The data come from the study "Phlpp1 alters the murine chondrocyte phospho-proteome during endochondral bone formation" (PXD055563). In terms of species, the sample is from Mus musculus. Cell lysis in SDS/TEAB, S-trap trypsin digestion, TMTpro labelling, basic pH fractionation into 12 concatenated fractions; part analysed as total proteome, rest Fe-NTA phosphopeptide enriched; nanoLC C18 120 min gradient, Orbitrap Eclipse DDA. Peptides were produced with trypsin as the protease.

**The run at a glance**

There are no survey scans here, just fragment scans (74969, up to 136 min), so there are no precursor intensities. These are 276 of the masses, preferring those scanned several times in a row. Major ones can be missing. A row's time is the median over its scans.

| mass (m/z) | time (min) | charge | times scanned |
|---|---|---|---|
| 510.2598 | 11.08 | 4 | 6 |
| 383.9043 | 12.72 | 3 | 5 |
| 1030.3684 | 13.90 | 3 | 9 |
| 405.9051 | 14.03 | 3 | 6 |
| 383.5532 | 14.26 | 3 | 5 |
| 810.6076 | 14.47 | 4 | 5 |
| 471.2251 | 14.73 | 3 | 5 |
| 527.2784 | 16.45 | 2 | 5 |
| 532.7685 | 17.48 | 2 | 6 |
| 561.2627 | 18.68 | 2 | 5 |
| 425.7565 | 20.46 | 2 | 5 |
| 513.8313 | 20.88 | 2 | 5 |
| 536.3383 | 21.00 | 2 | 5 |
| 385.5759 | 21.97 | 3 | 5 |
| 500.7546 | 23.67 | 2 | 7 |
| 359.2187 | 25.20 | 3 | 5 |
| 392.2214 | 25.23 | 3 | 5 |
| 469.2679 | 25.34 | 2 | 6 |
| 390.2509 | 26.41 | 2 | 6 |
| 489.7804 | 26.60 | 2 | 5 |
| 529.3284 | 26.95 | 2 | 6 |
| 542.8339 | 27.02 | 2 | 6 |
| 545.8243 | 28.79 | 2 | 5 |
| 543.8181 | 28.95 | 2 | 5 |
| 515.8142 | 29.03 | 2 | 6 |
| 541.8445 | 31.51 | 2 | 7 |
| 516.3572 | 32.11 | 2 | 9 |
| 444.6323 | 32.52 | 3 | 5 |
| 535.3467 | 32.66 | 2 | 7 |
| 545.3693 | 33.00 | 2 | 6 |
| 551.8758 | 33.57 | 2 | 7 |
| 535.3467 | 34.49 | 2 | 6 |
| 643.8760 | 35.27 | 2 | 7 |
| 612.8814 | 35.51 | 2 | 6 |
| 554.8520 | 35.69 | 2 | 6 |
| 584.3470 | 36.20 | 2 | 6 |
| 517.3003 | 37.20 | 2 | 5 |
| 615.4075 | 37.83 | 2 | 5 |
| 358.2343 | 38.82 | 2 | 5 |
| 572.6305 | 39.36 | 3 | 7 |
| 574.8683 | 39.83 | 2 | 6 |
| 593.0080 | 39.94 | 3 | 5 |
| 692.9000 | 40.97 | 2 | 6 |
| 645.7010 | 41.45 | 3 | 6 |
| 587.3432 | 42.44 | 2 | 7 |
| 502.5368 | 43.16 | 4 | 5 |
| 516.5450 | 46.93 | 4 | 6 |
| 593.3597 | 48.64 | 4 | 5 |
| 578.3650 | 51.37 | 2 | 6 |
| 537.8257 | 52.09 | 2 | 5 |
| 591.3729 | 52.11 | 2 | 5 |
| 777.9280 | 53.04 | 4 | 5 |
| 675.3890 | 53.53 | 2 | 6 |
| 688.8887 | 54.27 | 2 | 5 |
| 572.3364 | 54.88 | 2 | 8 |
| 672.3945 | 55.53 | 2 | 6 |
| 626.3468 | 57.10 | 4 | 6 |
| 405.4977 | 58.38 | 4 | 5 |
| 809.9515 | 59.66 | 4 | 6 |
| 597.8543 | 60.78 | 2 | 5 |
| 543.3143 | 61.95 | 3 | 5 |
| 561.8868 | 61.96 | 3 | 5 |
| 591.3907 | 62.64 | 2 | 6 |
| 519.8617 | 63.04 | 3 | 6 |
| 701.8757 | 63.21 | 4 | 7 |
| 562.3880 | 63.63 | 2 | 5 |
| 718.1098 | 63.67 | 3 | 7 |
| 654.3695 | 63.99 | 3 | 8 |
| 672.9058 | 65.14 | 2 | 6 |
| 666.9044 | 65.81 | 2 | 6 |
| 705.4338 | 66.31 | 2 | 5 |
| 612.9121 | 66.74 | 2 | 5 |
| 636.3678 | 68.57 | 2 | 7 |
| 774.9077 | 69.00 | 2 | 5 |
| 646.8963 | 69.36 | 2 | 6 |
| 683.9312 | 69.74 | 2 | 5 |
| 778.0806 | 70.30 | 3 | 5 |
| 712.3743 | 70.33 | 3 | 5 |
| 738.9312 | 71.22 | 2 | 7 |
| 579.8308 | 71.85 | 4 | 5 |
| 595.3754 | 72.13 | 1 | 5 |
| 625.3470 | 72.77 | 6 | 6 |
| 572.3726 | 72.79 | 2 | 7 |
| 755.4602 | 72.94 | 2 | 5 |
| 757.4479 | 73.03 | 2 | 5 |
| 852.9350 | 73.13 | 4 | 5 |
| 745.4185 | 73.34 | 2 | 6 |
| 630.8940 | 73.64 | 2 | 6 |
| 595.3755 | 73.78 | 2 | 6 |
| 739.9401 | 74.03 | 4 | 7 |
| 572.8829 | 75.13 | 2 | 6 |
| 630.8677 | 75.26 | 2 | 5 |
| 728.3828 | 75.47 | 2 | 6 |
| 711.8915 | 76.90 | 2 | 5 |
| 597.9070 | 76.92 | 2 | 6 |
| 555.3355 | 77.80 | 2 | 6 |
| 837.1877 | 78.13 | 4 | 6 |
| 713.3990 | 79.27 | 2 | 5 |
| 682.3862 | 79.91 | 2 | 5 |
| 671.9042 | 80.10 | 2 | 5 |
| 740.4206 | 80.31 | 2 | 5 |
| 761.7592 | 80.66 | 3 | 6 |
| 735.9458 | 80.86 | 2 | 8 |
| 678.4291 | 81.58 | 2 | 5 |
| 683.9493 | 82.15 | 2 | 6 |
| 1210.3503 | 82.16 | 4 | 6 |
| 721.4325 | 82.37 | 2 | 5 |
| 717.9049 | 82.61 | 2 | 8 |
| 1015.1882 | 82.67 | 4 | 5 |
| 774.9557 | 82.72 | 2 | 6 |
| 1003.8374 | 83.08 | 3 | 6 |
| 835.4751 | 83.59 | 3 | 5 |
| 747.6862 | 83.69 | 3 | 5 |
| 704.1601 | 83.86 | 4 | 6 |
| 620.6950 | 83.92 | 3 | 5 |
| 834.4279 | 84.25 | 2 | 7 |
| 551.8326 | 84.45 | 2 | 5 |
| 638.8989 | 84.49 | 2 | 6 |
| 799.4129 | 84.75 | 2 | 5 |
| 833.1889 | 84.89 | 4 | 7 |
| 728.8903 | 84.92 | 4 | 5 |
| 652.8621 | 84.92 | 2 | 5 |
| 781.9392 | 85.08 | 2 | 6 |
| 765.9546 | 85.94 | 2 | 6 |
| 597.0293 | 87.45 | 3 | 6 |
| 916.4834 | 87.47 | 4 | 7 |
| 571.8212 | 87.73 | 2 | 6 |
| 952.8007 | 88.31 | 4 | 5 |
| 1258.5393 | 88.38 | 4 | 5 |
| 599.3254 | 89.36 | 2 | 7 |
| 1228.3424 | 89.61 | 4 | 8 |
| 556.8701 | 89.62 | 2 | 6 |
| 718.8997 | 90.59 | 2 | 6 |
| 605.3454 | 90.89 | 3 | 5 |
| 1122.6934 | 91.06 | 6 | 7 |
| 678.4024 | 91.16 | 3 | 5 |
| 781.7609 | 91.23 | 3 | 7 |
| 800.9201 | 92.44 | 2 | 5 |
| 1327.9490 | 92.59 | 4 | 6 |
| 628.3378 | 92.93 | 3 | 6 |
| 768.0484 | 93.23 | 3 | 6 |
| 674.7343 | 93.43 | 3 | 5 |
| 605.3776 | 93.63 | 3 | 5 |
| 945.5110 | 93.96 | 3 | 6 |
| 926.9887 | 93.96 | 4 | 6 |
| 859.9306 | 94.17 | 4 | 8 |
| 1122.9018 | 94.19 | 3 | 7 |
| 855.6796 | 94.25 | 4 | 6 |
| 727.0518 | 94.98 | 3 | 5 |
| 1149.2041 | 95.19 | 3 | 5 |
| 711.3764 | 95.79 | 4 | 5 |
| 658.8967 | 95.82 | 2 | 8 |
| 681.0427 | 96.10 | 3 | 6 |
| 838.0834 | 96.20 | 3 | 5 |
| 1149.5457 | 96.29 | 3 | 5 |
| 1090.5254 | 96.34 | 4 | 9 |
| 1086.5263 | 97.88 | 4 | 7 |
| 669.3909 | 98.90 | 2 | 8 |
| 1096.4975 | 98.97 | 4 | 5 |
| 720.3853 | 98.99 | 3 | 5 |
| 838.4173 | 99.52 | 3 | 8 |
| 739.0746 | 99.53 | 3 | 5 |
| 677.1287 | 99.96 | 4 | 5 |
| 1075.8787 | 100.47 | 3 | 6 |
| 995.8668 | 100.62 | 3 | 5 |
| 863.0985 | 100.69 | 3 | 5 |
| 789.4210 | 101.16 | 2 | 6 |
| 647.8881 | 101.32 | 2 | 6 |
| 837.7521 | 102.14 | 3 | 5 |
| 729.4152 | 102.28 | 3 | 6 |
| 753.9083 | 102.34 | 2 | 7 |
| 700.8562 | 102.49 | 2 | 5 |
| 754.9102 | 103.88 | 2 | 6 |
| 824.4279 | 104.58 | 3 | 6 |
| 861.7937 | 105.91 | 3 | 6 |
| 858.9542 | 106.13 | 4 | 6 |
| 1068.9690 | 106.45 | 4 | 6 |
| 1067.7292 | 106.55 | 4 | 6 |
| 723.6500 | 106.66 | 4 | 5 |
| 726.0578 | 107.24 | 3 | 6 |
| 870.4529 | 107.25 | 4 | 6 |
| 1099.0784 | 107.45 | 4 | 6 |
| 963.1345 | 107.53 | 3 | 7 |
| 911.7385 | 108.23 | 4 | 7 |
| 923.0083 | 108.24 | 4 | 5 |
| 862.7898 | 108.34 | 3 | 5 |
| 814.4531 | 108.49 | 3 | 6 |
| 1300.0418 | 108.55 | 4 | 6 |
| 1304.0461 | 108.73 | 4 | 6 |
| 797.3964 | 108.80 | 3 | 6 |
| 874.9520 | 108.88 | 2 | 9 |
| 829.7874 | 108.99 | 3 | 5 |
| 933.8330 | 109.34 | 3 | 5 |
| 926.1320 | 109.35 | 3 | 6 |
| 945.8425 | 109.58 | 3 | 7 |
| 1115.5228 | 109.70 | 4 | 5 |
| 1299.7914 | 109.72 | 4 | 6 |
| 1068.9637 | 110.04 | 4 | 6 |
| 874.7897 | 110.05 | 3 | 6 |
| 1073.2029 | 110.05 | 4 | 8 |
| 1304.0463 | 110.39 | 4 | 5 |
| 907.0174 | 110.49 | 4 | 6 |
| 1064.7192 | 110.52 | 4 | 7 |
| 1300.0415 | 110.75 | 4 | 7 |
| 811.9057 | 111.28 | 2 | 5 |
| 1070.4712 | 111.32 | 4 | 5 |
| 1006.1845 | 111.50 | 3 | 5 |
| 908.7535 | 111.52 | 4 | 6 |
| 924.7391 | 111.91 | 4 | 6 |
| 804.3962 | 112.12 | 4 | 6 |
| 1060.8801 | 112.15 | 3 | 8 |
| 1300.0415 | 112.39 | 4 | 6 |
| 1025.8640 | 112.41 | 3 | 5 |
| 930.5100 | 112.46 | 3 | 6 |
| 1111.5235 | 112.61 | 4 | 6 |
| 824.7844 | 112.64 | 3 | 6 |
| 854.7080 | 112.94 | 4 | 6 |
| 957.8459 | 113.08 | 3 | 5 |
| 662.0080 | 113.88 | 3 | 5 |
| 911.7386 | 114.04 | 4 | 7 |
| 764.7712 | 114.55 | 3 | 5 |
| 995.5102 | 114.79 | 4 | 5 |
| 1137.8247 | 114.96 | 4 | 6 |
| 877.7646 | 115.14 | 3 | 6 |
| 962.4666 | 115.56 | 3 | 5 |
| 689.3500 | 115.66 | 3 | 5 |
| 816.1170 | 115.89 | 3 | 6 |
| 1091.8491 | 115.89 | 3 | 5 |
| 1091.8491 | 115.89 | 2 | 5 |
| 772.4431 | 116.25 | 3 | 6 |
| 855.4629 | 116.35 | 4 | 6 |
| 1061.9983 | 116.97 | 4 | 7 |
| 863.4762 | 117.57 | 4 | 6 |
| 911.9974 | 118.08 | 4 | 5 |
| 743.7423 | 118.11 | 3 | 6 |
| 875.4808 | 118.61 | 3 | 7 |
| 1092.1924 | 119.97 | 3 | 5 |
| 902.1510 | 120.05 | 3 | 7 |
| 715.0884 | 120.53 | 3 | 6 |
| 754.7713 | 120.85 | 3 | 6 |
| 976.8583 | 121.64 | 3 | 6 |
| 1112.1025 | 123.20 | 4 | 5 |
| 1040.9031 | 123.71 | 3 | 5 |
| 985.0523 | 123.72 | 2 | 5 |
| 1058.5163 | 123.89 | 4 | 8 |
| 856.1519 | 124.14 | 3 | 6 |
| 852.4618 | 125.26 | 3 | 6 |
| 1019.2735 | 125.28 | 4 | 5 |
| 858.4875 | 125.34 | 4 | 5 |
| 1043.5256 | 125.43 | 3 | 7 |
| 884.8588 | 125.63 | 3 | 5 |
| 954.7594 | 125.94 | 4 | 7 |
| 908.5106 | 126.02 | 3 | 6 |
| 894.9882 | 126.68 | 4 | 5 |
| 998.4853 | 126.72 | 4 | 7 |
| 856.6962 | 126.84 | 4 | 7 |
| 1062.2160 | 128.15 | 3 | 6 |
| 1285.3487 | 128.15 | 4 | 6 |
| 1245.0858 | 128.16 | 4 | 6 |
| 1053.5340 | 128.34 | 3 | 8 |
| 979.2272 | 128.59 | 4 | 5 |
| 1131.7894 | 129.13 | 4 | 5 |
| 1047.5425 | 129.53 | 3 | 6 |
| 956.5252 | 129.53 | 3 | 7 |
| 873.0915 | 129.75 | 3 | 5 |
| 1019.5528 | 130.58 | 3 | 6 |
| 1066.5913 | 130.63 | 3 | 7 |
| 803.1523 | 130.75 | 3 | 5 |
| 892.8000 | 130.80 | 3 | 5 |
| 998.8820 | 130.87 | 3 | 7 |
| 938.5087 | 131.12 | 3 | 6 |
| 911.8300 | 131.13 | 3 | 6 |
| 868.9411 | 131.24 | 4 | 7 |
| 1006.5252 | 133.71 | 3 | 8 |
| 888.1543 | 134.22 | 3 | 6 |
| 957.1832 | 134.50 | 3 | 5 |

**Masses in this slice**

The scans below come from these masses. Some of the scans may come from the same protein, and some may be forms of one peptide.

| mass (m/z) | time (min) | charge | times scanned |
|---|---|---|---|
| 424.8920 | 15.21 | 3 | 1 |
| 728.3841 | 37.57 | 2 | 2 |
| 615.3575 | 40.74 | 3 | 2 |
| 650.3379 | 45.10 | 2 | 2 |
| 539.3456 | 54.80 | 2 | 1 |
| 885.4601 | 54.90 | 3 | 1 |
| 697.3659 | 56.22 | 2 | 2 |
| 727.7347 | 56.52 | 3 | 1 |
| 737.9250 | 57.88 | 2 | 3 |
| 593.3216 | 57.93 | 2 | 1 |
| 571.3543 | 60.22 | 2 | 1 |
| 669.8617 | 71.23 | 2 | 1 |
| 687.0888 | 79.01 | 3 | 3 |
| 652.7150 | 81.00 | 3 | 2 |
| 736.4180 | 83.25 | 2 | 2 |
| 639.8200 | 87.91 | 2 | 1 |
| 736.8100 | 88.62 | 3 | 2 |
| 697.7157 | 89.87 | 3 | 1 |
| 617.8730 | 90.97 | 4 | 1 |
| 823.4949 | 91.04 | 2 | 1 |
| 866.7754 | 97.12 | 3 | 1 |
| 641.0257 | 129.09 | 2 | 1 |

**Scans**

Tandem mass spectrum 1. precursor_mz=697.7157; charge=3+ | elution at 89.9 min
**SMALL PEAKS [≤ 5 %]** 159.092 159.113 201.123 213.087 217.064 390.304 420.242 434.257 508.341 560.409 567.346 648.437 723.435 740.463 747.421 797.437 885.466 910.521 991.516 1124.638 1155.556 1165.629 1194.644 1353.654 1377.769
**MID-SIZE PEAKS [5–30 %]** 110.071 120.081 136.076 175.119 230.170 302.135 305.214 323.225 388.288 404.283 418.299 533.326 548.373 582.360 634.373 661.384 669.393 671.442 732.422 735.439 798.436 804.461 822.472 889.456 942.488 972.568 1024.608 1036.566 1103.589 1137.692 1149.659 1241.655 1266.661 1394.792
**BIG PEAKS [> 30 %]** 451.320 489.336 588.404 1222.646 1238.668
What each peak is: y1+ = 451.32 | y2+ = 582.36 | y3+ = 669.39 | y4+ = 798.44 | y5+ = 885.47 | y6+ = 942.49 | b1+ = 418.30 | b2+ = 489.34 | b3+ = 588.40 | b4+ = 735.44 | b5+ = 822.47 | b7+ = 1036.57 | b8+ = 1149.66 | b4-CH4SO+ = 671.44 | b5-H2O+ = 804.46 | b7-CH4SO+ = 972.57 | a1+ = 390.30 | a3+ = 560.41 | SVD internal = 302.14 | intact tag = 305.21
Match: (+304.21)-LAVM(+15.99)SVDLGSESMK(+304.21)
Assignment confidence: 99%
Not ruled out: none
Protein: Hypoxia up-regulated protein 1 (Hyou1, Q9JKR6)

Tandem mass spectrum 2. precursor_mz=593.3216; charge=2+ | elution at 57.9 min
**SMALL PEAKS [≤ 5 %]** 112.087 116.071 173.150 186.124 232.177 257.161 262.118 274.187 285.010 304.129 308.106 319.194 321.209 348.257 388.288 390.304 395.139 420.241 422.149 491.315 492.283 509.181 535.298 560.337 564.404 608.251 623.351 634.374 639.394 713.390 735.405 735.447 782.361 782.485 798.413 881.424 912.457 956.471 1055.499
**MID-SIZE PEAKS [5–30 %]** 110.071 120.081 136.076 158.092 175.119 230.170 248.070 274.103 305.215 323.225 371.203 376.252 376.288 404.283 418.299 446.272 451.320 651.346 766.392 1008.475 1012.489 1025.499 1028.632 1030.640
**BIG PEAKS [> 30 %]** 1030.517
What each peak is: y1+ = 175.12 | y2+ = 274.19 | y4+ = 535.30 | y6+ = 782.36 | b1+ = 404.28 | b2+ = 491.32 | b3+ = 651.35 | b4+ = 798.41 | b5+ = 912.46 | y1-NH3+ = 158.09 | y2-NH3+ = 257.16 | y3-NH3+ = 371.20 | a1+ = 376.29 | a3+ = 623.35 | SC(+57.02)F internal = 395.14 | C(+57.02)FN internal = 422.15 | SC(+57.02)FN internal = 509.18 | imm R-NH3 = 112.09 | imm F = 120.08 | intact tag = 305.22
Match: (+304.21)-VSC(+57.02)FNVR
Assignment confidence: 99%
Not ruled out: none
Protein: Integrin alpha-V (Itgav, P43406)

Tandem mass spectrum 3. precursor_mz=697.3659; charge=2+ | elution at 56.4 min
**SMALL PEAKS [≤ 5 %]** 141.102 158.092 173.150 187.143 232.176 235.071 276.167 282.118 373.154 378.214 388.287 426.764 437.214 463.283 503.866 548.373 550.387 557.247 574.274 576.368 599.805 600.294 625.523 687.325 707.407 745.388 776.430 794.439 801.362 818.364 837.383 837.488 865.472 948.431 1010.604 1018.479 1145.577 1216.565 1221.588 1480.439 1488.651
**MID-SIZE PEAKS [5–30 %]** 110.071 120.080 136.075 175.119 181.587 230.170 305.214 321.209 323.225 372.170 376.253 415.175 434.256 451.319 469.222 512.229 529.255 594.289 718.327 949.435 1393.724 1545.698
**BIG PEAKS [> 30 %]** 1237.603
What each peak is: y1+ = 175.12 | y4+ = 529.26 | y5+ = 600.29 | y6+ = 687.33 | y7+ = 818.36 | y9+ = 1018.48 | b1+ = 376.25 | b2+ = 463.28 | b3+ = 576.37 | b4+ = 707.41 | b5+ = 794.44 | b6+ = 865.47 | y1-NH3+ = 158.09 | y3-NH3+ = 415.18 | y4-NH3+ = 512.23 | b5-H2O+ = 776.43 | a3+ = 548.37 | p+ = 1393.72 | intact tag = 305.21
Match: (+304.21)-ASLMSAPPC(+57.02)R
Assignment confidence: 99%
Not ruled out: none
Protein: Myoferlin (Myof, Q69ZN7)

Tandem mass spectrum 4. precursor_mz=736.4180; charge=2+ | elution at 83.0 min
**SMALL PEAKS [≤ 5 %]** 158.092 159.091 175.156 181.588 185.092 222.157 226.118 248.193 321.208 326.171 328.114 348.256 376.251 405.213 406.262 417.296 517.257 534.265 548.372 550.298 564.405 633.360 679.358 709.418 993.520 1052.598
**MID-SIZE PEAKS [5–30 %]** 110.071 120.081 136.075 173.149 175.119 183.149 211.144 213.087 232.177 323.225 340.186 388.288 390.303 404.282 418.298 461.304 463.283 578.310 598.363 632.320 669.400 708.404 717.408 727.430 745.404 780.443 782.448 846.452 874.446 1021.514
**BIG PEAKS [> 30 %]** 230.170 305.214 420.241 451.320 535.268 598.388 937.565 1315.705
What each peak is: y1+ = 451.32 | y2+ = 598.39 | y3+ = 727.43 | y5+ = 937.57 | y6+ = 1052.60 | b1+ = 420.24 | b2+ = 535.27 | b3+ = 632.32 | b4+ = 745.40 | b5+ = 874.45 | b6+ = 1021.51 | y3-H2O+ = 709.42 | b2-H2O+ = 517.26 | a4+ = 717.41 | a5+ = 846.45 | a6+ = 993.52 | PL-CO internal = 183.15 | DP-CO internal = 185.09 | PL internal = 211.14 | DP internal = 213.09 | DPL internal = 326.17 | PLE internal = 340.19 | imm F = 120.08 | intact tag = 305.21
Match: (+304.21)-DDPLEFK(+304.21)
Assignment confidence: 99%
Not ruled out: none
Protein: Integrin alpha-V (Itgav, P43406)

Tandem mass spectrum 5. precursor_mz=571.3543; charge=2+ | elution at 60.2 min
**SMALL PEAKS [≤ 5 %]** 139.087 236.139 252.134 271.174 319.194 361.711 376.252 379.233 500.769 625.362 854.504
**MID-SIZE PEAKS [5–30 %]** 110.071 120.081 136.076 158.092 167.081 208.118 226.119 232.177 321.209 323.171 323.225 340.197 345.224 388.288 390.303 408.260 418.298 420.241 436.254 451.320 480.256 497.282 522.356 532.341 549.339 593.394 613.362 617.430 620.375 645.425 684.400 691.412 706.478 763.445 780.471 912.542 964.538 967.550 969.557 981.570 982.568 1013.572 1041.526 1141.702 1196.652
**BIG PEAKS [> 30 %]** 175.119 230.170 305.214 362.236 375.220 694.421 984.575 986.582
What each peak is: y1+ = 175.12 | y3+ = 345.22 | y8+ = 780.47 | b1+ = 362.24 | b4+ = 613.36 | b5+ = 684.40 | b7+ = 854.50 | y1-NH3+ = 158.09 | y2-NH3+ = 271.17 | y8-NH3+ = 763.45 | p+ = 1141.70 | intact tag = 305.21
Match: (+304.21)-GPPGALGLR
Assignment confidence: 90%
Not ruled out: none
Protein: Collagen alpha-1(IX) chain (Col9a1, Q05722)

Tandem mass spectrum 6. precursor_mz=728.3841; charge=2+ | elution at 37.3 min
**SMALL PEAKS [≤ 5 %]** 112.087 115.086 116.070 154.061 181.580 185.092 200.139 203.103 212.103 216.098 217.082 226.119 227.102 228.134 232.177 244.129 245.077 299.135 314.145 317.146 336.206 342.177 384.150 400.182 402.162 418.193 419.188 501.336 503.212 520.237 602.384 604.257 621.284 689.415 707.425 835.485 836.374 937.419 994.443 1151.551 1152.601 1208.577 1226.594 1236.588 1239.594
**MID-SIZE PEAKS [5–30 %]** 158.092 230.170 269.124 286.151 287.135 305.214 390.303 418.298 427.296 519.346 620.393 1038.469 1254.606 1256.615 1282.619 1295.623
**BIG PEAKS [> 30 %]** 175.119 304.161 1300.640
What each peak is: y1+ = 175.12 | y2+ = 304.16 | y3+ = 419.19 | y4+ = 520.24 | y5+ = 621.28 | y7+ = 836.37 | y8+ = 937.42 | y9+ = 1038.47 | b1+ = 418.30 | b2+ = 519.35 | b3+ = 620.39 | b4+ = 707.43 | b5+ = 835.49 | b8+ = 1152.60 | y1-NH3+ = 158.09 | y2-H2O+ = 286.15 | y2-NH3+ = 287.14 | y3-NH3+ = 402.16 | y4-NH3+ = 503.21 | y5-NH3+ = 604.26 | b2-H2O+ = 501.34 | b3-H2O+ = 602.38 | b4-H2O+ = 689.42 | a1+ = 390.30 | TT-H2O internal = 185.09 | TT internal = 203.10 | SQ internal = 216.10 | TD internal = 217.08 | DE internal = 245.08 | TSQ-H2O internal = 299.14 | TSQ internal = 317.15 | TTSQ internal = 418.19 | imm R-NH3 = 112.09 | intact tag = 305.21
Match: (+304.21)-ITTSQTTDER
Assignment confidence: 99%
Not ruled out: none
Protein: Collagen alpha-1(IX) chain (Col9a1, Q05722)

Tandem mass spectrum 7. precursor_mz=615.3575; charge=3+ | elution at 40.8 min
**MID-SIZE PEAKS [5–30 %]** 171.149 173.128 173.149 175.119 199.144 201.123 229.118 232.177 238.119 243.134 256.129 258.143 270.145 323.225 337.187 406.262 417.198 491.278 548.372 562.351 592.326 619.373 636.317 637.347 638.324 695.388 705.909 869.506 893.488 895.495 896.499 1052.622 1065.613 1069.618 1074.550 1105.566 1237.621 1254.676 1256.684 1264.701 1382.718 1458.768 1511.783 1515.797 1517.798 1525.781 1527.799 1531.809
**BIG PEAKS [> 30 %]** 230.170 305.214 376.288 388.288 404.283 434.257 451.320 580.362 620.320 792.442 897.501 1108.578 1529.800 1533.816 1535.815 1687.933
What each peak is: y1+ = 451.32 | y2+ = 580.36 | y3+ = 695.39 | y4+ = 792.44 | y7++ = 705.91 | b1+ = 434.26 | b2+ = 491.28 | b3+ = 620.32 | b4+ = 1052.62 | b6+ = 1264.70 | y2-H2O+ = 562.35 | a1+ = 406.26 | a3+ = 592.33 | GEK(+304.21) internal = 619.37 | intact tag = 305.21
Match: (+304.21)-EGEK(+304.21)PDEK(+304.21)
Assignment confidence: 99%
Not ruled out: none
Protein: Hypoxia up-regulated protein 1 (Hyou1, Q9JKR6)

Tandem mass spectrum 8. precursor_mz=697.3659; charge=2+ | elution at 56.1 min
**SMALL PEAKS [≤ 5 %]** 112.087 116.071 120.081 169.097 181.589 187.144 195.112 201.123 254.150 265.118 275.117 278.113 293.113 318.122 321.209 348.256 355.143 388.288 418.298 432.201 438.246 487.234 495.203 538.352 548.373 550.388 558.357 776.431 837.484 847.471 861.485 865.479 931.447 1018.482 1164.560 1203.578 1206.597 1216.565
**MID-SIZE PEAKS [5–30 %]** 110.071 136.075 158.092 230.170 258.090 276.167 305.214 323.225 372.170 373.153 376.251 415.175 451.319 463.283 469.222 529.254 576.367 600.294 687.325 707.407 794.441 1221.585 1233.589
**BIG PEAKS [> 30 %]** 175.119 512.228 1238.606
Same precursor as scan 3 and at about the same time. Recurring here: scan 3's b4+, b5+, b6+, y1+, y4+, y5+, y6+ and y9+.
What each peak is: y1+ = 175.12 | y3+ = 432.20 | y4+ = 529.25 | y5+ = 600.29 | y6+ = 687.33 | y8+ = 931.45 | y9+ = 1018.48 | b1+ = 376.25 | b2+ = 463.28 | b3+ = 576.37 | b4+ = 707.41 | b5+ = 794.44 | b6+ = 865.48 | y1-NH3+ = 158.09 | y2-NH3+ = 318.12 | y3-NH3+ = 415.18 | y4-NH3+ = 512.23 | b3-H2O+ = 558.36 | b5-H2O+ = 776.43 | b6-H2O+ = 847.47 | a1+ = 348.26 | a3+ = 548.37 | a6+ = 837.48 | PPC(+57.02) internal = 355.14 | imm R-NH3 = 112.09 | intact tag = 305.21
Match: (+304.21)-ASLMSAPPC(+57.02)R
Assignment confidence: 99%
Not ruled out: none
Protein: Myoferlin (Myof, Q69ZN7)

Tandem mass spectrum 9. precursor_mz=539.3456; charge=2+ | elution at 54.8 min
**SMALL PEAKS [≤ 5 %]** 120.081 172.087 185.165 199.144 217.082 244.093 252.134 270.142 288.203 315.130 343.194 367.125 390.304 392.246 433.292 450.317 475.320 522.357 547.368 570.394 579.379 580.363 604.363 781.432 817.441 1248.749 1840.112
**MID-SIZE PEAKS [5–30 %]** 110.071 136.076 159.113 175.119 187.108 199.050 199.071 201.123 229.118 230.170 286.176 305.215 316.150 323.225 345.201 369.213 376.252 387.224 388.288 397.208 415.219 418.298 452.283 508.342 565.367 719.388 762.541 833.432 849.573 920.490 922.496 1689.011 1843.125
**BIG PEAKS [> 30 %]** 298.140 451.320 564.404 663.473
What each peak is: y1+ = 451.32 | y2+ = 564.40 | y3+ = 663.47 | y4+ = 762.54 | y5+ = 849.57 | b2+ = 229.12 | b3+ = 316.15 | b4+ = 415.22 | b3-H2O+ = 298.14 | b4-H2O+ = 397.21 | a2+ = 201.12 | a4+ = 387.22 | SV-CO internal = 159.11 | SV internal = 187.11 | ES-H2O internal = 199.07 | VV internal = 199.14 | ES internal = 217.08 | SVV internal = 286.18 | intact tag = 305.22
Match: VESVVIK(+304.21)
Assignment confidence: 98%
Not ruled out: none
Protein: Myoferlin (Myof, Q69ZN7)

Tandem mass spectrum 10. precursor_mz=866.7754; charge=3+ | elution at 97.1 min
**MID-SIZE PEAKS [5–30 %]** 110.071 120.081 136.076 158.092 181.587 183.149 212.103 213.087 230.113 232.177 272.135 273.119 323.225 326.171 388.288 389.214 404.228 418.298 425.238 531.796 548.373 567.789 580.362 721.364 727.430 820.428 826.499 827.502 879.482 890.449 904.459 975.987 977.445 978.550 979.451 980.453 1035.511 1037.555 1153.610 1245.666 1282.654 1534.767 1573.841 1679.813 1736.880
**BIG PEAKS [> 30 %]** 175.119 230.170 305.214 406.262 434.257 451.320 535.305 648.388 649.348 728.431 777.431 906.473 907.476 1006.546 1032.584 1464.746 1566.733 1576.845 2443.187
What each peak is: y1+ = 175.12 | y3+ = 389.21 | y7+ = 721.36 | y8+ = 820.43 | y10+ = 1032.58 | y14+ = 1464.75 | b4+ = 649.35 | b8++ = 567.79 | b12+ = 1566.73 | b13+ = 1679.81 | y1-NH3+ = 158.09 | y2-H2O+ = 272.14 | y2-NH3+ = 273.12 | PDL internal = 326.17 | PDLV internal = 425.24 | imm F = 120.08 | imm Y = 136.08 | intact tag = 305.21
Match: (+304.21)-GATDVDRN(+0.98)GYPDLVVGAFGVDR
Assignment confidence: 85%
Not ruled out: something unlisted (confidence 15%)
Protein: Integrin alpha-V (Itgav, P43406)

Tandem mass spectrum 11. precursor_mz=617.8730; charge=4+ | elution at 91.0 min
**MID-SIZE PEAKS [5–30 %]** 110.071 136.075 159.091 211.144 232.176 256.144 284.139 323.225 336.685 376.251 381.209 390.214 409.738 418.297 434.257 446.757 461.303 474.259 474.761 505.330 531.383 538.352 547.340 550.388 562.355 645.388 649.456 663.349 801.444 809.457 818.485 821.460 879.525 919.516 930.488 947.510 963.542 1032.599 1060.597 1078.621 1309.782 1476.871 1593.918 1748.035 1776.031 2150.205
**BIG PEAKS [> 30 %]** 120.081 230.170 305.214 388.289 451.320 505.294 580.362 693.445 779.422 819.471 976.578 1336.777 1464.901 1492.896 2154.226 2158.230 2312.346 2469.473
What each peak is: y1+ = 451.32 | y2+ = 580.36 | y3+ = 693.45 | y4+ = 879.53 | y5+ = 976.58 | b4++ = 409.74 | b5+ = 947.51 | b5++ = 474.26 | b6+ = 1060.60 | b7+ = 1492.90 | b9+ = 1776.03 | y2-H2O+ = 562.36 | y9-H2O+ = 1748.04 | b4-NH3+ = 801.44 | b5-NH3+ = 930.49 | a5+ = 919.52 | a6+ = 1032.60 | a7+ = 1464.90 | imm W = 159.09 | intact tag = 305.21 | b5++ isotope = 474.76
Match: (+304.21)-RELDELK(+304.21)PWIEK(+304.21)
Assignment confidence: 99%
Not ruled out: none
Protein: U4/U6 small nuclear ribonucleoprotein Prp3 (Prpf3, Q922U1)

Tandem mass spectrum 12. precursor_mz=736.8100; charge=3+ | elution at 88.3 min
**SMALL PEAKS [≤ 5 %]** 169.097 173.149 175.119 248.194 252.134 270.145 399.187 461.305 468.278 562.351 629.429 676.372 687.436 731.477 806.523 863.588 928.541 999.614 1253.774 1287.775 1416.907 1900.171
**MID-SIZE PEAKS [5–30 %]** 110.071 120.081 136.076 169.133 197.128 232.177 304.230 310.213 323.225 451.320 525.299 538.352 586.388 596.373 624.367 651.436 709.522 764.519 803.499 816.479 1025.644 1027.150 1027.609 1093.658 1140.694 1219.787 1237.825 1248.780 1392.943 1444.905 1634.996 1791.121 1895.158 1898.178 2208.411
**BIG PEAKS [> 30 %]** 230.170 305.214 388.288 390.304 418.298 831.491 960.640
What each peak is: y1+ = 451.32 | y2+ = 538.35 | y3+ = 651.44 | y4+ = 764.52 | y5+ = 863.59 | y6+ = 960.64 | y7+ = 1392.94 | y11+ = 1791.12 | b1+ = 418.30 | b3+ = 586.39 | b4+ = 687.44 | b5+ = 816.48 | b6+ = 1248.78 | b8+ = 1444.91 | y9-NH3++ = 803.50 | a1+ = 390.30 | a8+ = 1416.91 | p+ = 2208.41 | PA internal = 169.10 | PV-CO internal = 169.13 | PV internal = 197.13 | PAT-H2O internal = 252.13 | PAT internal = 270.15 | PVL internal = 310.21 | PATE internal = 399.19 | EK(+304.21) internal = 562.35 | K(+304.21)PV internal = 629.43 | PATEK(+304.21) internal = 831.49 | PATEK(+304.21)P internal = 928.54 | intact tag = 305.21
Match: (+304.21)-LPATEK(+304.21)PVLLSK(+304.21)
Assignment confidence: 99%
Not ruled out: none
Protein: Hypoxia up-regulated protein 1 (Hyou1, Q9JKR6)

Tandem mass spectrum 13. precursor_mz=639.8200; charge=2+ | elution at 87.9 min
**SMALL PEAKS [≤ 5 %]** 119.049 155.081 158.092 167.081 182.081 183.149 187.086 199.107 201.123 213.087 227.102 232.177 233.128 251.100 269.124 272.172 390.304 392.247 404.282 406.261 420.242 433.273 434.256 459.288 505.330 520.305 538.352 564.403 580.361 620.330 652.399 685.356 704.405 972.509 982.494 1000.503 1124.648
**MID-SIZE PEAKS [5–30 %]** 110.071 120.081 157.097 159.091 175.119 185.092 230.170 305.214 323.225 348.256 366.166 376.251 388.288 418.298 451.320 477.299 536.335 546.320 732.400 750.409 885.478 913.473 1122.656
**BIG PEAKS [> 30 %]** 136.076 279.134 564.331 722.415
What each peak is: y1+ = 182.08 | y2+ = 279.13 | y3+ = 366.17 | b1+ = 376.25 | b2+ = 477.30 | b3+ = 564.33 | b4+ = 750.41 | b5+ = 913.47 | b6+ = 1000.50 | b2-H2O+ = 459.29 | b3-H2O+ = 546.32 | b4-H2O+ = 732.40 | b6-H2O+ = 982.49 | a1+ = 348.26 | a3+ = 536.34 | a4+ = 722.42 | a5+ = 885.48 | a6+ = 972.51 | SP-CO internal = 157.10 | SP-H2O internal = 167.08 | SP internal = 185.09 | imm Y = 136.08 | imm W = 159.09 | intact tag = 305.21
Match: (+304.21)-ATSWYSPY
Assignment confidence: 99%
Not ruled out: none
Protein: Polyadenylate-binding protein 2 (Pabpn1, Q8CCS6)

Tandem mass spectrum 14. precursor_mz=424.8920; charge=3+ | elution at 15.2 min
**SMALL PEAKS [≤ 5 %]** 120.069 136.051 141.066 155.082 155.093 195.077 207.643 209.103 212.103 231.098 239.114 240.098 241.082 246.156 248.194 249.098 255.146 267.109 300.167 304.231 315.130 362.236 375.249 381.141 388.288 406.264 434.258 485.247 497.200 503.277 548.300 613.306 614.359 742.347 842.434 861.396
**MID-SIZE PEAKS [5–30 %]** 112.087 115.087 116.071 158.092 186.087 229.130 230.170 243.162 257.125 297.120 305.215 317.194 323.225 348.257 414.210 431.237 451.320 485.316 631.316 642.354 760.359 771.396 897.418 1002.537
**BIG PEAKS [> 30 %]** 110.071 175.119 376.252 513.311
What each peak is: y1+ = 175.12 | y2+ = 246.16 | y3+ = 317.19 | y4+ = 431.24 | y6+ = 631.32 | y7+ = 760.36 | y8+ = 897.42 | b1+ = 376.25 | b2+ = 513.31 | b3+ = 642.35 | b4+ = 771.40 | b5+ = 842.43 | y1-NH3+ = 158.09 | y2-NH3+ = 229.13 | y3-NH3+ = 300.17 | y4-NH3+ = 414.21 | y5-NH3+ = 485.25 | y6-H2O+ = 613.31 | y7-H2O+ = 742.35 | a1+ = 348.26 | a2+ = 485.32 | a3+ = 614.36 | AN internal = 186.09 | HE-CO internal = 239.11 | HE-H2O internal = 249.10 | ANA internal = 257.13 | HE internal = 267.11 | EAN-H2O internal = 297.12 | EAN internal = 315.13 | imm H = 110.07 | imm R-NH3 = 112.09 | intact tag = 305.22
Match: (+304.21)-AHEEANAAR
Assignment confidence: 99%
Not ruled out: none
Protein: U4/U6 small nuclear ribonucleoprotein Prp3 (Prpf3, Q922U1)

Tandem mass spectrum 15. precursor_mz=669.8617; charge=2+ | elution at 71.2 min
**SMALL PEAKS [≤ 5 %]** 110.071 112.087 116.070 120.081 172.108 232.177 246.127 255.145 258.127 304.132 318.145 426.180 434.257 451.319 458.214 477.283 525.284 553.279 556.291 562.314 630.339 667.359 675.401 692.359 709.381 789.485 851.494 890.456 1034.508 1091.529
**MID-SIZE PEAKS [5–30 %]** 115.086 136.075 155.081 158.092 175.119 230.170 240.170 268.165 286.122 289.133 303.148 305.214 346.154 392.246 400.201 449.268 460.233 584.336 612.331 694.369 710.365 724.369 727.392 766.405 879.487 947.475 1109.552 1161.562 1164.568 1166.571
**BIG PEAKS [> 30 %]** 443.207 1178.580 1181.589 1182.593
What each peak is: y1+ = 175.12 | y4+ = 460.23 | y6+ = 630.34 | y7+ = 727.39 | y8+ = 890.46 | y9+ = 947.48 | b1+ = 392.25 | b2+ = 449.27 | b3+ = 612.33 | b4+ = 709.38 | b5+ = 766.41 | b6+ = 879.49 | y1-NH3+ = 158.09 | y2-NH3+ = 289.13 | y3-NH3+ = 346.15 | y4-NH3+ = 443.21 | y5-NH3+ = 556.29 | y7-NH3+ = 710.37 | a3+ = 584.34 | a6+ = 851.49 | PGL internal = 268.17 | PGM internal = 286.12 | GYP internal = 318.15 | PGLPGM internal = 553.28 | imm R-NH3 = 112.09 | imm Y = 136.08 | intact tag = 305.21
Match: (+304.21)-SGYPGLPGMR
Assignment confidence: 99%
Not ruled out: none
Protein: Collagen alpha-1(IX) chain (Col9a1, Q05722)

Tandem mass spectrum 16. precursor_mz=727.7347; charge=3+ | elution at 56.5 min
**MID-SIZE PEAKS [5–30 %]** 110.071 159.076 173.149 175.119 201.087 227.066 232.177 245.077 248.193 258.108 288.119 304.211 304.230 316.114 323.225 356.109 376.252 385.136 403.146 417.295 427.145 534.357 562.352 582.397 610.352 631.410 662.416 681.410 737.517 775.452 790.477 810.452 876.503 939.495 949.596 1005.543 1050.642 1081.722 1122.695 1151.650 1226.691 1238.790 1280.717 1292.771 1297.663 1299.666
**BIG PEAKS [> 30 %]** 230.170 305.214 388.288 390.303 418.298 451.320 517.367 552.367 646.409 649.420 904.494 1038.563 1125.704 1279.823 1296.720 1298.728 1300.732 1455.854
What each peak is: y1+ = 451.32 | y2+ = 552.37 | y3+ = 649.42 | y4+ = 1081.72 | y6+ = 1279.82 | b2+ = 159.08 | b3+ = 288.12 | b4+ = 403.15 | y2-H2O+ = 534.36 | y3-H2O+ = 631.41 | b4-H2O+ = 385.14 | AAD internal = 258.11 | AED internal = 316.11 | intact tag = 305.21
Match: SAEDEAADLPTK(+304.21)PTK(+304.21)
Assignment confidence: 99%
Not ruled out: none
Protein: PEST proteolytic signal-containing nuclear protein (Pcnp, Q6P8I4)

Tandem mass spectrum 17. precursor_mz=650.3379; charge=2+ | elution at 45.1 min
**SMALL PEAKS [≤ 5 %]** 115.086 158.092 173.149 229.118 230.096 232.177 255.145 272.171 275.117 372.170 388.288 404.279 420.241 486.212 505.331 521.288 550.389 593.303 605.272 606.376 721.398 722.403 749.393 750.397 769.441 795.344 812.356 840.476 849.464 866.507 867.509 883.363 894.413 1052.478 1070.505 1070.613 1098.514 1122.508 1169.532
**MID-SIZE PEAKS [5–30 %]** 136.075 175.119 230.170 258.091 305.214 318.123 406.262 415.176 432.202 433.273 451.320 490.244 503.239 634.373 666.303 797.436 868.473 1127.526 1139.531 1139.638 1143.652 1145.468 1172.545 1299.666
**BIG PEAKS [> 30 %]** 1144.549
What each peak is: y1+ = 175.12 | y3+ = 432.20 | y4+ = 503.24 | y5+ = 666.30 | y6+ = 795.34 | y7+ = 894.41 | b1+ = 406.26 | b2+ = 505.33 | b3+ = 634.37 | b4+ = 797.44 | b5+ = 868.47 | y1-NH3+ = 158.09 | y2-NH3+ = 318.12 | y3-NH3+ = 415.18 | y4-NH3+ = 486.21 | a3+ = 606.38 | a4+ = 769.44 | a5+ = 840.48 | p+ = 1299.67 | imm Y = 136.08 | intact tag = 305.21
Match: (+304.21)-TVEYAPC(+57.02)R
Assignment confidence: 99%
Not ruled out: none
Protein: Integrin alpha-V (Itgav, P43406)

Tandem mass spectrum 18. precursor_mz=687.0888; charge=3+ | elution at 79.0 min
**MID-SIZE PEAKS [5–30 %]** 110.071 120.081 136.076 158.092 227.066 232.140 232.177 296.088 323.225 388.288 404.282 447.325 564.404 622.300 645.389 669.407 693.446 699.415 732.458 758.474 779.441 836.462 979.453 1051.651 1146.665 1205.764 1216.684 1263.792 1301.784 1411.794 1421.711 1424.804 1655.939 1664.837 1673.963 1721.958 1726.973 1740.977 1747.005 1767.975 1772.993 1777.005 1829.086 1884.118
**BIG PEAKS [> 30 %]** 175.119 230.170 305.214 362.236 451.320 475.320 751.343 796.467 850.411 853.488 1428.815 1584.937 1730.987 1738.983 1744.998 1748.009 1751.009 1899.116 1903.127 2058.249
What each peak is: nothing assigned
Match: no confident match

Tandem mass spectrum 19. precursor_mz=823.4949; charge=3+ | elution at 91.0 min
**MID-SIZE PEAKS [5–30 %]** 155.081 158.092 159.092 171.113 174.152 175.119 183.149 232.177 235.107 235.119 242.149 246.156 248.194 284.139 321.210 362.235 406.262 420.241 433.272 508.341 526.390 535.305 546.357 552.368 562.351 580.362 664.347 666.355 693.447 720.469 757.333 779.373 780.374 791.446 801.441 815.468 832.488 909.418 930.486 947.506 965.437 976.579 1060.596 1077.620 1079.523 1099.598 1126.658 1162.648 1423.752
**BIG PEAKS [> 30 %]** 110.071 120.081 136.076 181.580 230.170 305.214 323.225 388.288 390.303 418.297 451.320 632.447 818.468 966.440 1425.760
Same neutral mass as scan 11, in a different charge state and at about the same time. Recurring here: scan 11's b5+, b6+, y1+, y2+, y3+ and y5+.
What each peak is: y1+ = 451.32 | y2+ = 580.36 | y3+ = 693.45 | y5+ = 976.58 | b4+ = 818.47 | b5+ = 947.51 | b6+ = 1060.60 | y2-H2O+ = 562.35 | b4-NH3+ = 801.44 | b5-NH3+ = 930.49 | imm W = 159.09 | intact tag = 305.21
Match: (+304.21)-RELDELK(+304.21)PWIEK(+304.21)
Assignment confidence: 99%
Not ruled out: none
Protein: U4/U6 small nuclear ribonucleoprotein Prp3 (Prpf3, Q922U1)

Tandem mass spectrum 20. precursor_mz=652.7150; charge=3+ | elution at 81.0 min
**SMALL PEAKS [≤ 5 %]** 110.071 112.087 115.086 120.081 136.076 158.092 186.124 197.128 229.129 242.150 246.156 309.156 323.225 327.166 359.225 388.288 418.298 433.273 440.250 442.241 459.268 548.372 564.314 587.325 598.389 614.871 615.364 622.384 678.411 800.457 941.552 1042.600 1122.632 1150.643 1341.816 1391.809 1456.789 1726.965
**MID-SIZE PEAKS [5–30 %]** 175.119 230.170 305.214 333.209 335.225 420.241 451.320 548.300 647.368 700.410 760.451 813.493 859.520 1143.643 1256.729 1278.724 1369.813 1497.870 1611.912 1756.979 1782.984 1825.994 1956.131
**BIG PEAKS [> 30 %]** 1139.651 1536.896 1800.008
What each peak is: y1+ = 175.12 | y2+ = 246.16 | y4+ = 459.27 | y5+ = 587.33 | y6+ = 700.41 | y7+ = 813.49 | y8+ = 941.55 | y9+ = 1042.60 | y10+ = 1139.65 | y13+ = 1536.90 | b1+ = 420.24 | b2+ = 548.30 | b7+ = 1143.64 | b8+ = 1256.73 | b9+ = 1369.81 | b10+ = 1497.87 | b11+ = 1611.91 | y1-NH3+ = 158.09 | y2-NH3+ = 229.13 | y4-NH3+ = 442.24 | y10-NH3+ = 1122.63 | y11-NH3+ = 1278.72 | y12-NH3+ = 1391.81 | b4-NH3+ = 800.46 | a9+ = 1341.82 | p+ = 1956.13 | QL internal = 242.15 | PTQ-H2O internal = 309.16 | PTQ internal = 327.17 | PTQL internal = 440.25 | imm R-NH3 = 112.09 | intact tag = 305.21
Match: (+304.21)-DQLRPTQLLQNVAR
Assignment confidence: 99%
Not ruled out: none
Protein: Myoferlin (Myof, Q69ZN7)

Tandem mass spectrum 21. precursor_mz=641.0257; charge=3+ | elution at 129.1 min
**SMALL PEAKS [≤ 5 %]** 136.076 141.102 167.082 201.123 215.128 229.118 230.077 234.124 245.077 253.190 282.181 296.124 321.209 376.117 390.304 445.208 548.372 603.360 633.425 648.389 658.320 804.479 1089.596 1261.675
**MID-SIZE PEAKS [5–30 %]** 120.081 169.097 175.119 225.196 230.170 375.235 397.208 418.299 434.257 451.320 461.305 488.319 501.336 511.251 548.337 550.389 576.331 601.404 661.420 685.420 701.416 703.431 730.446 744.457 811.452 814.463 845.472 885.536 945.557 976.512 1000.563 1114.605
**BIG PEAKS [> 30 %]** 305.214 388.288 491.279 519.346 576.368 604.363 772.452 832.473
What each peak is: y1+ = 175.12 | y3+ = 375.24 | y4+ = 488.32 | y5+ = 601.40 | y6+ = 730.45 | y7+ = 845.47 | y8+ = 976.51 | y9+ = 1089.60 | b1+ = 418.30 | b2+ = 519.35 | b4+ = 703.43 | b5+ = 832.47 | b6+ = 945.56 | b2-H2O+ = 501.34 | b4-H2O+ = 685.42 | b5-H2O+ = 814.46 | a1+ = 390.30 | a5+ = 804.48 | MDE internal = 376.12 | intact tag = 305.21
Match: (+304.21)-ITPSELMDEIISIR
Assignment confidence: 99%
Not ruled out: none
Protein: Myoferlin (Myof, Q69ZN7)

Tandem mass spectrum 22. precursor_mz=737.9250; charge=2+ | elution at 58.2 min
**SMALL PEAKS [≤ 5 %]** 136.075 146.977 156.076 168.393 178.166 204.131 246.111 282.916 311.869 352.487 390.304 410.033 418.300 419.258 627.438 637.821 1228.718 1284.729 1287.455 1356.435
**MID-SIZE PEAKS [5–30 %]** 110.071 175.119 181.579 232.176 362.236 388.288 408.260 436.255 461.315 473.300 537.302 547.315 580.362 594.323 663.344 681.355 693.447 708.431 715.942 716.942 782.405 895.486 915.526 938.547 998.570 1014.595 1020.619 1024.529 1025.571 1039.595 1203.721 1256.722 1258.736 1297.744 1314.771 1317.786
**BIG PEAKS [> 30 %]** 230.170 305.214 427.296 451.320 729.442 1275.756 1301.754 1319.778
What each peak is: y1+ = 451.32 | y2+ = 580.36 | y3+ = 693.45 | y6+ = 938.55 | y7+ = 1039.60 | b1+ = 436.26 | b2+ = 537.30 | b3+ = 594.32 | b4+ = 681.36 | b5+ = 782.41 | b6+ = 895.49 | b7+ = 1024.53 | b4-H2O+ = 663.34 | a1+ = 408.26 | intact tag = 305.21
Match: (+304.21)-MTGSTLEK(+304.21)
Assignment confidence: 99%
Not ruled out: none
Protein: Collagen alpha-1(IX) chain (Col9a1, Q05722)

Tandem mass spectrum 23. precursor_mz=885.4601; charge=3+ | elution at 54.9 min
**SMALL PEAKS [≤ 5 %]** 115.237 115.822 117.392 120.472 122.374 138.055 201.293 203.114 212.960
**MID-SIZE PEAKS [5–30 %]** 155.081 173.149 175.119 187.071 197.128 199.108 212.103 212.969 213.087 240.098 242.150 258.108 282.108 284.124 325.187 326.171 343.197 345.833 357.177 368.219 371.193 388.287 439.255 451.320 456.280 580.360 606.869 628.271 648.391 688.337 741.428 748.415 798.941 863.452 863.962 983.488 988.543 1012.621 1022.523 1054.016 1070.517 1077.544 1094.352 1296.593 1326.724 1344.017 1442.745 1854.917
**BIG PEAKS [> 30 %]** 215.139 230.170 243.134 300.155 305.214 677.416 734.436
What each peak is: y1+ = 451.32 | y2+ = 580.36 | y3+ = 677.42 | y4+ = 734.44 | y6++ = 648.39 | y8++ = 741.43 | y9++ = 798.94 | b2+ = 243.13 | b3+ = 300.16 | b4+ = 371.19 | y15-NH3++ = 1077.54 | a2+ = 215.14 | a4+ = 343.20 | GP internal = 155.08 | EG internal = 187.07 | EGA-H2O internal = 240.10 | GAL internal = 242.15 | EGA internal = 258.11 | GPE internal = 284.12 | LGAD internal = 357.18 | GEEK(+304.21) internal = 748.42 | intact tag = 305.21
Match: LEGALGADTTEDGEEK(+304.21)GPEK(+304.21)
Assignment confidence: 99%
Not ruled out: none
Protein: Myoferlin (Myof, Q69ZN7)

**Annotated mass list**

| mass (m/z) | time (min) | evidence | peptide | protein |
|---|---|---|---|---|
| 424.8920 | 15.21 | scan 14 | (+304.21)-AHEEANAAR | Prpf3 |
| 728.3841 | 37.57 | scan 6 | (+304.21)-ITTSQTTDER | Col9a1 |
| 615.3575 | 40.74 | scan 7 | (+304.21)-EGEK(+304.21)PDEK(+304.21) | Hyou1 |
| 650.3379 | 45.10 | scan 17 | (+304.21)-TVEYAPC(+57.02)R | Itgav |
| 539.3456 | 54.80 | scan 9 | VESVVIK(+304.21) | Myof |
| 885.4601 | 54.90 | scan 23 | LEGALGADTTEDGEEK(+304.21)GPEK(+304.21) | Myof |
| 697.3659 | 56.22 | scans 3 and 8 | (+304.21)-ASLMSAPPC(+57.02)R | Myof |
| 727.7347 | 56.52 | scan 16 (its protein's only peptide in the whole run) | SAEDEAADLPTK(+304.21)PTK(+304.21) | Pcnp (rests on one peptide) |
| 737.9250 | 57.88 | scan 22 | (+304.21)-MTGSTLEK(+304.21) | Col9a1 |
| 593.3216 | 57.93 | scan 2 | (+304.21)-VSC(+57.02)FNVR | Itgav |
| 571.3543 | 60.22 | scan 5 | (+304.21)-GPPGALGLR | Col9a1 |
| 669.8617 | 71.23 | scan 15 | (+304.21)-SGYPGLPGMR | Col9a1 |
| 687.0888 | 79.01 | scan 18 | unassigned | - |
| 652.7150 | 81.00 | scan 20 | (+304.21)-DQLRPTQLLQNVAR | Myof |
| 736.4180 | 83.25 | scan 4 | (+304.21)-DDPLEFK(+304.21) | Itgav |
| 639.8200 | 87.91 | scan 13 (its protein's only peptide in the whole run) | (+304.21)-ATSWYSPY | Pabpn1 (rests on one peptide) |
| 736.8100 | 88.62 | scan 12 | (+304.21)-LPATEK(+304.21)PVLLSK(+304.21) | Hyou1 |
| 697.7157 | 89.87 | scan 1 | (+304.21)-LAVM(+15.99)SVDLGSESMK(+304.21) | Hyou1 |
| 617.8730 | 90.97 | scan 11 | (+304.21)-RELDELK(+304.21)PWIEK(+304.21) | Prpf3 |
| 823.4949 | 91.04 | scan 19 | (+304.21)-RELDELK(+304.21)PWIEK(+304.21) | Prpf3 |
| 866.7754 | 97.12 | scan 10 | (+304.21)-GATDVDRN(+0.98)GYPDLVVGAFGVDR | Itgav |
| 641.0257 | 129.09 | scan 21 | (+304.21)-ITPSELMDEIISIR | Myof |

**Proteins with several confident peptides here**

- Scans 1, 7 and 12: 3 peptides of Hypoxia up-regulated protein 1 (Hyou1, Q9JKR6). These scans cover residues 33-46, 648-655 and 878-889 of its 999 residues.
- Scans 2, 4, 10 and 17: 4 peptides of Integrin alpha-V (Itgav, P43406). These scans cover residues 113-119, 166-173, 440-461 and 500-506 of its 1044 residues.
- Scans 3, 8, 9, 20, 21 and 23: 5 peptides of Myoferlin (Myof, Q69ZN7). These scans cover residues 251-264, 1081-1100, 1325-1331, 1404-1413 and 1656-1669 of its 2048 residues.
- Scans 5, 6, 15 and 22: 4 peptides of Collagen alpha-1(IX) chain (Col9a1, Q05722). These scans cover residues 119-126, 259-268, 420-429 and 823-831 of its 921 residues.
- Scans 11, 14 and 19: 2 peptides of U4/U6 small nuclear ribonucleoprotein Prp3 (Prpf3, Q922U1). These scans cover residues 6-17 and 510-518 of its 683 residues.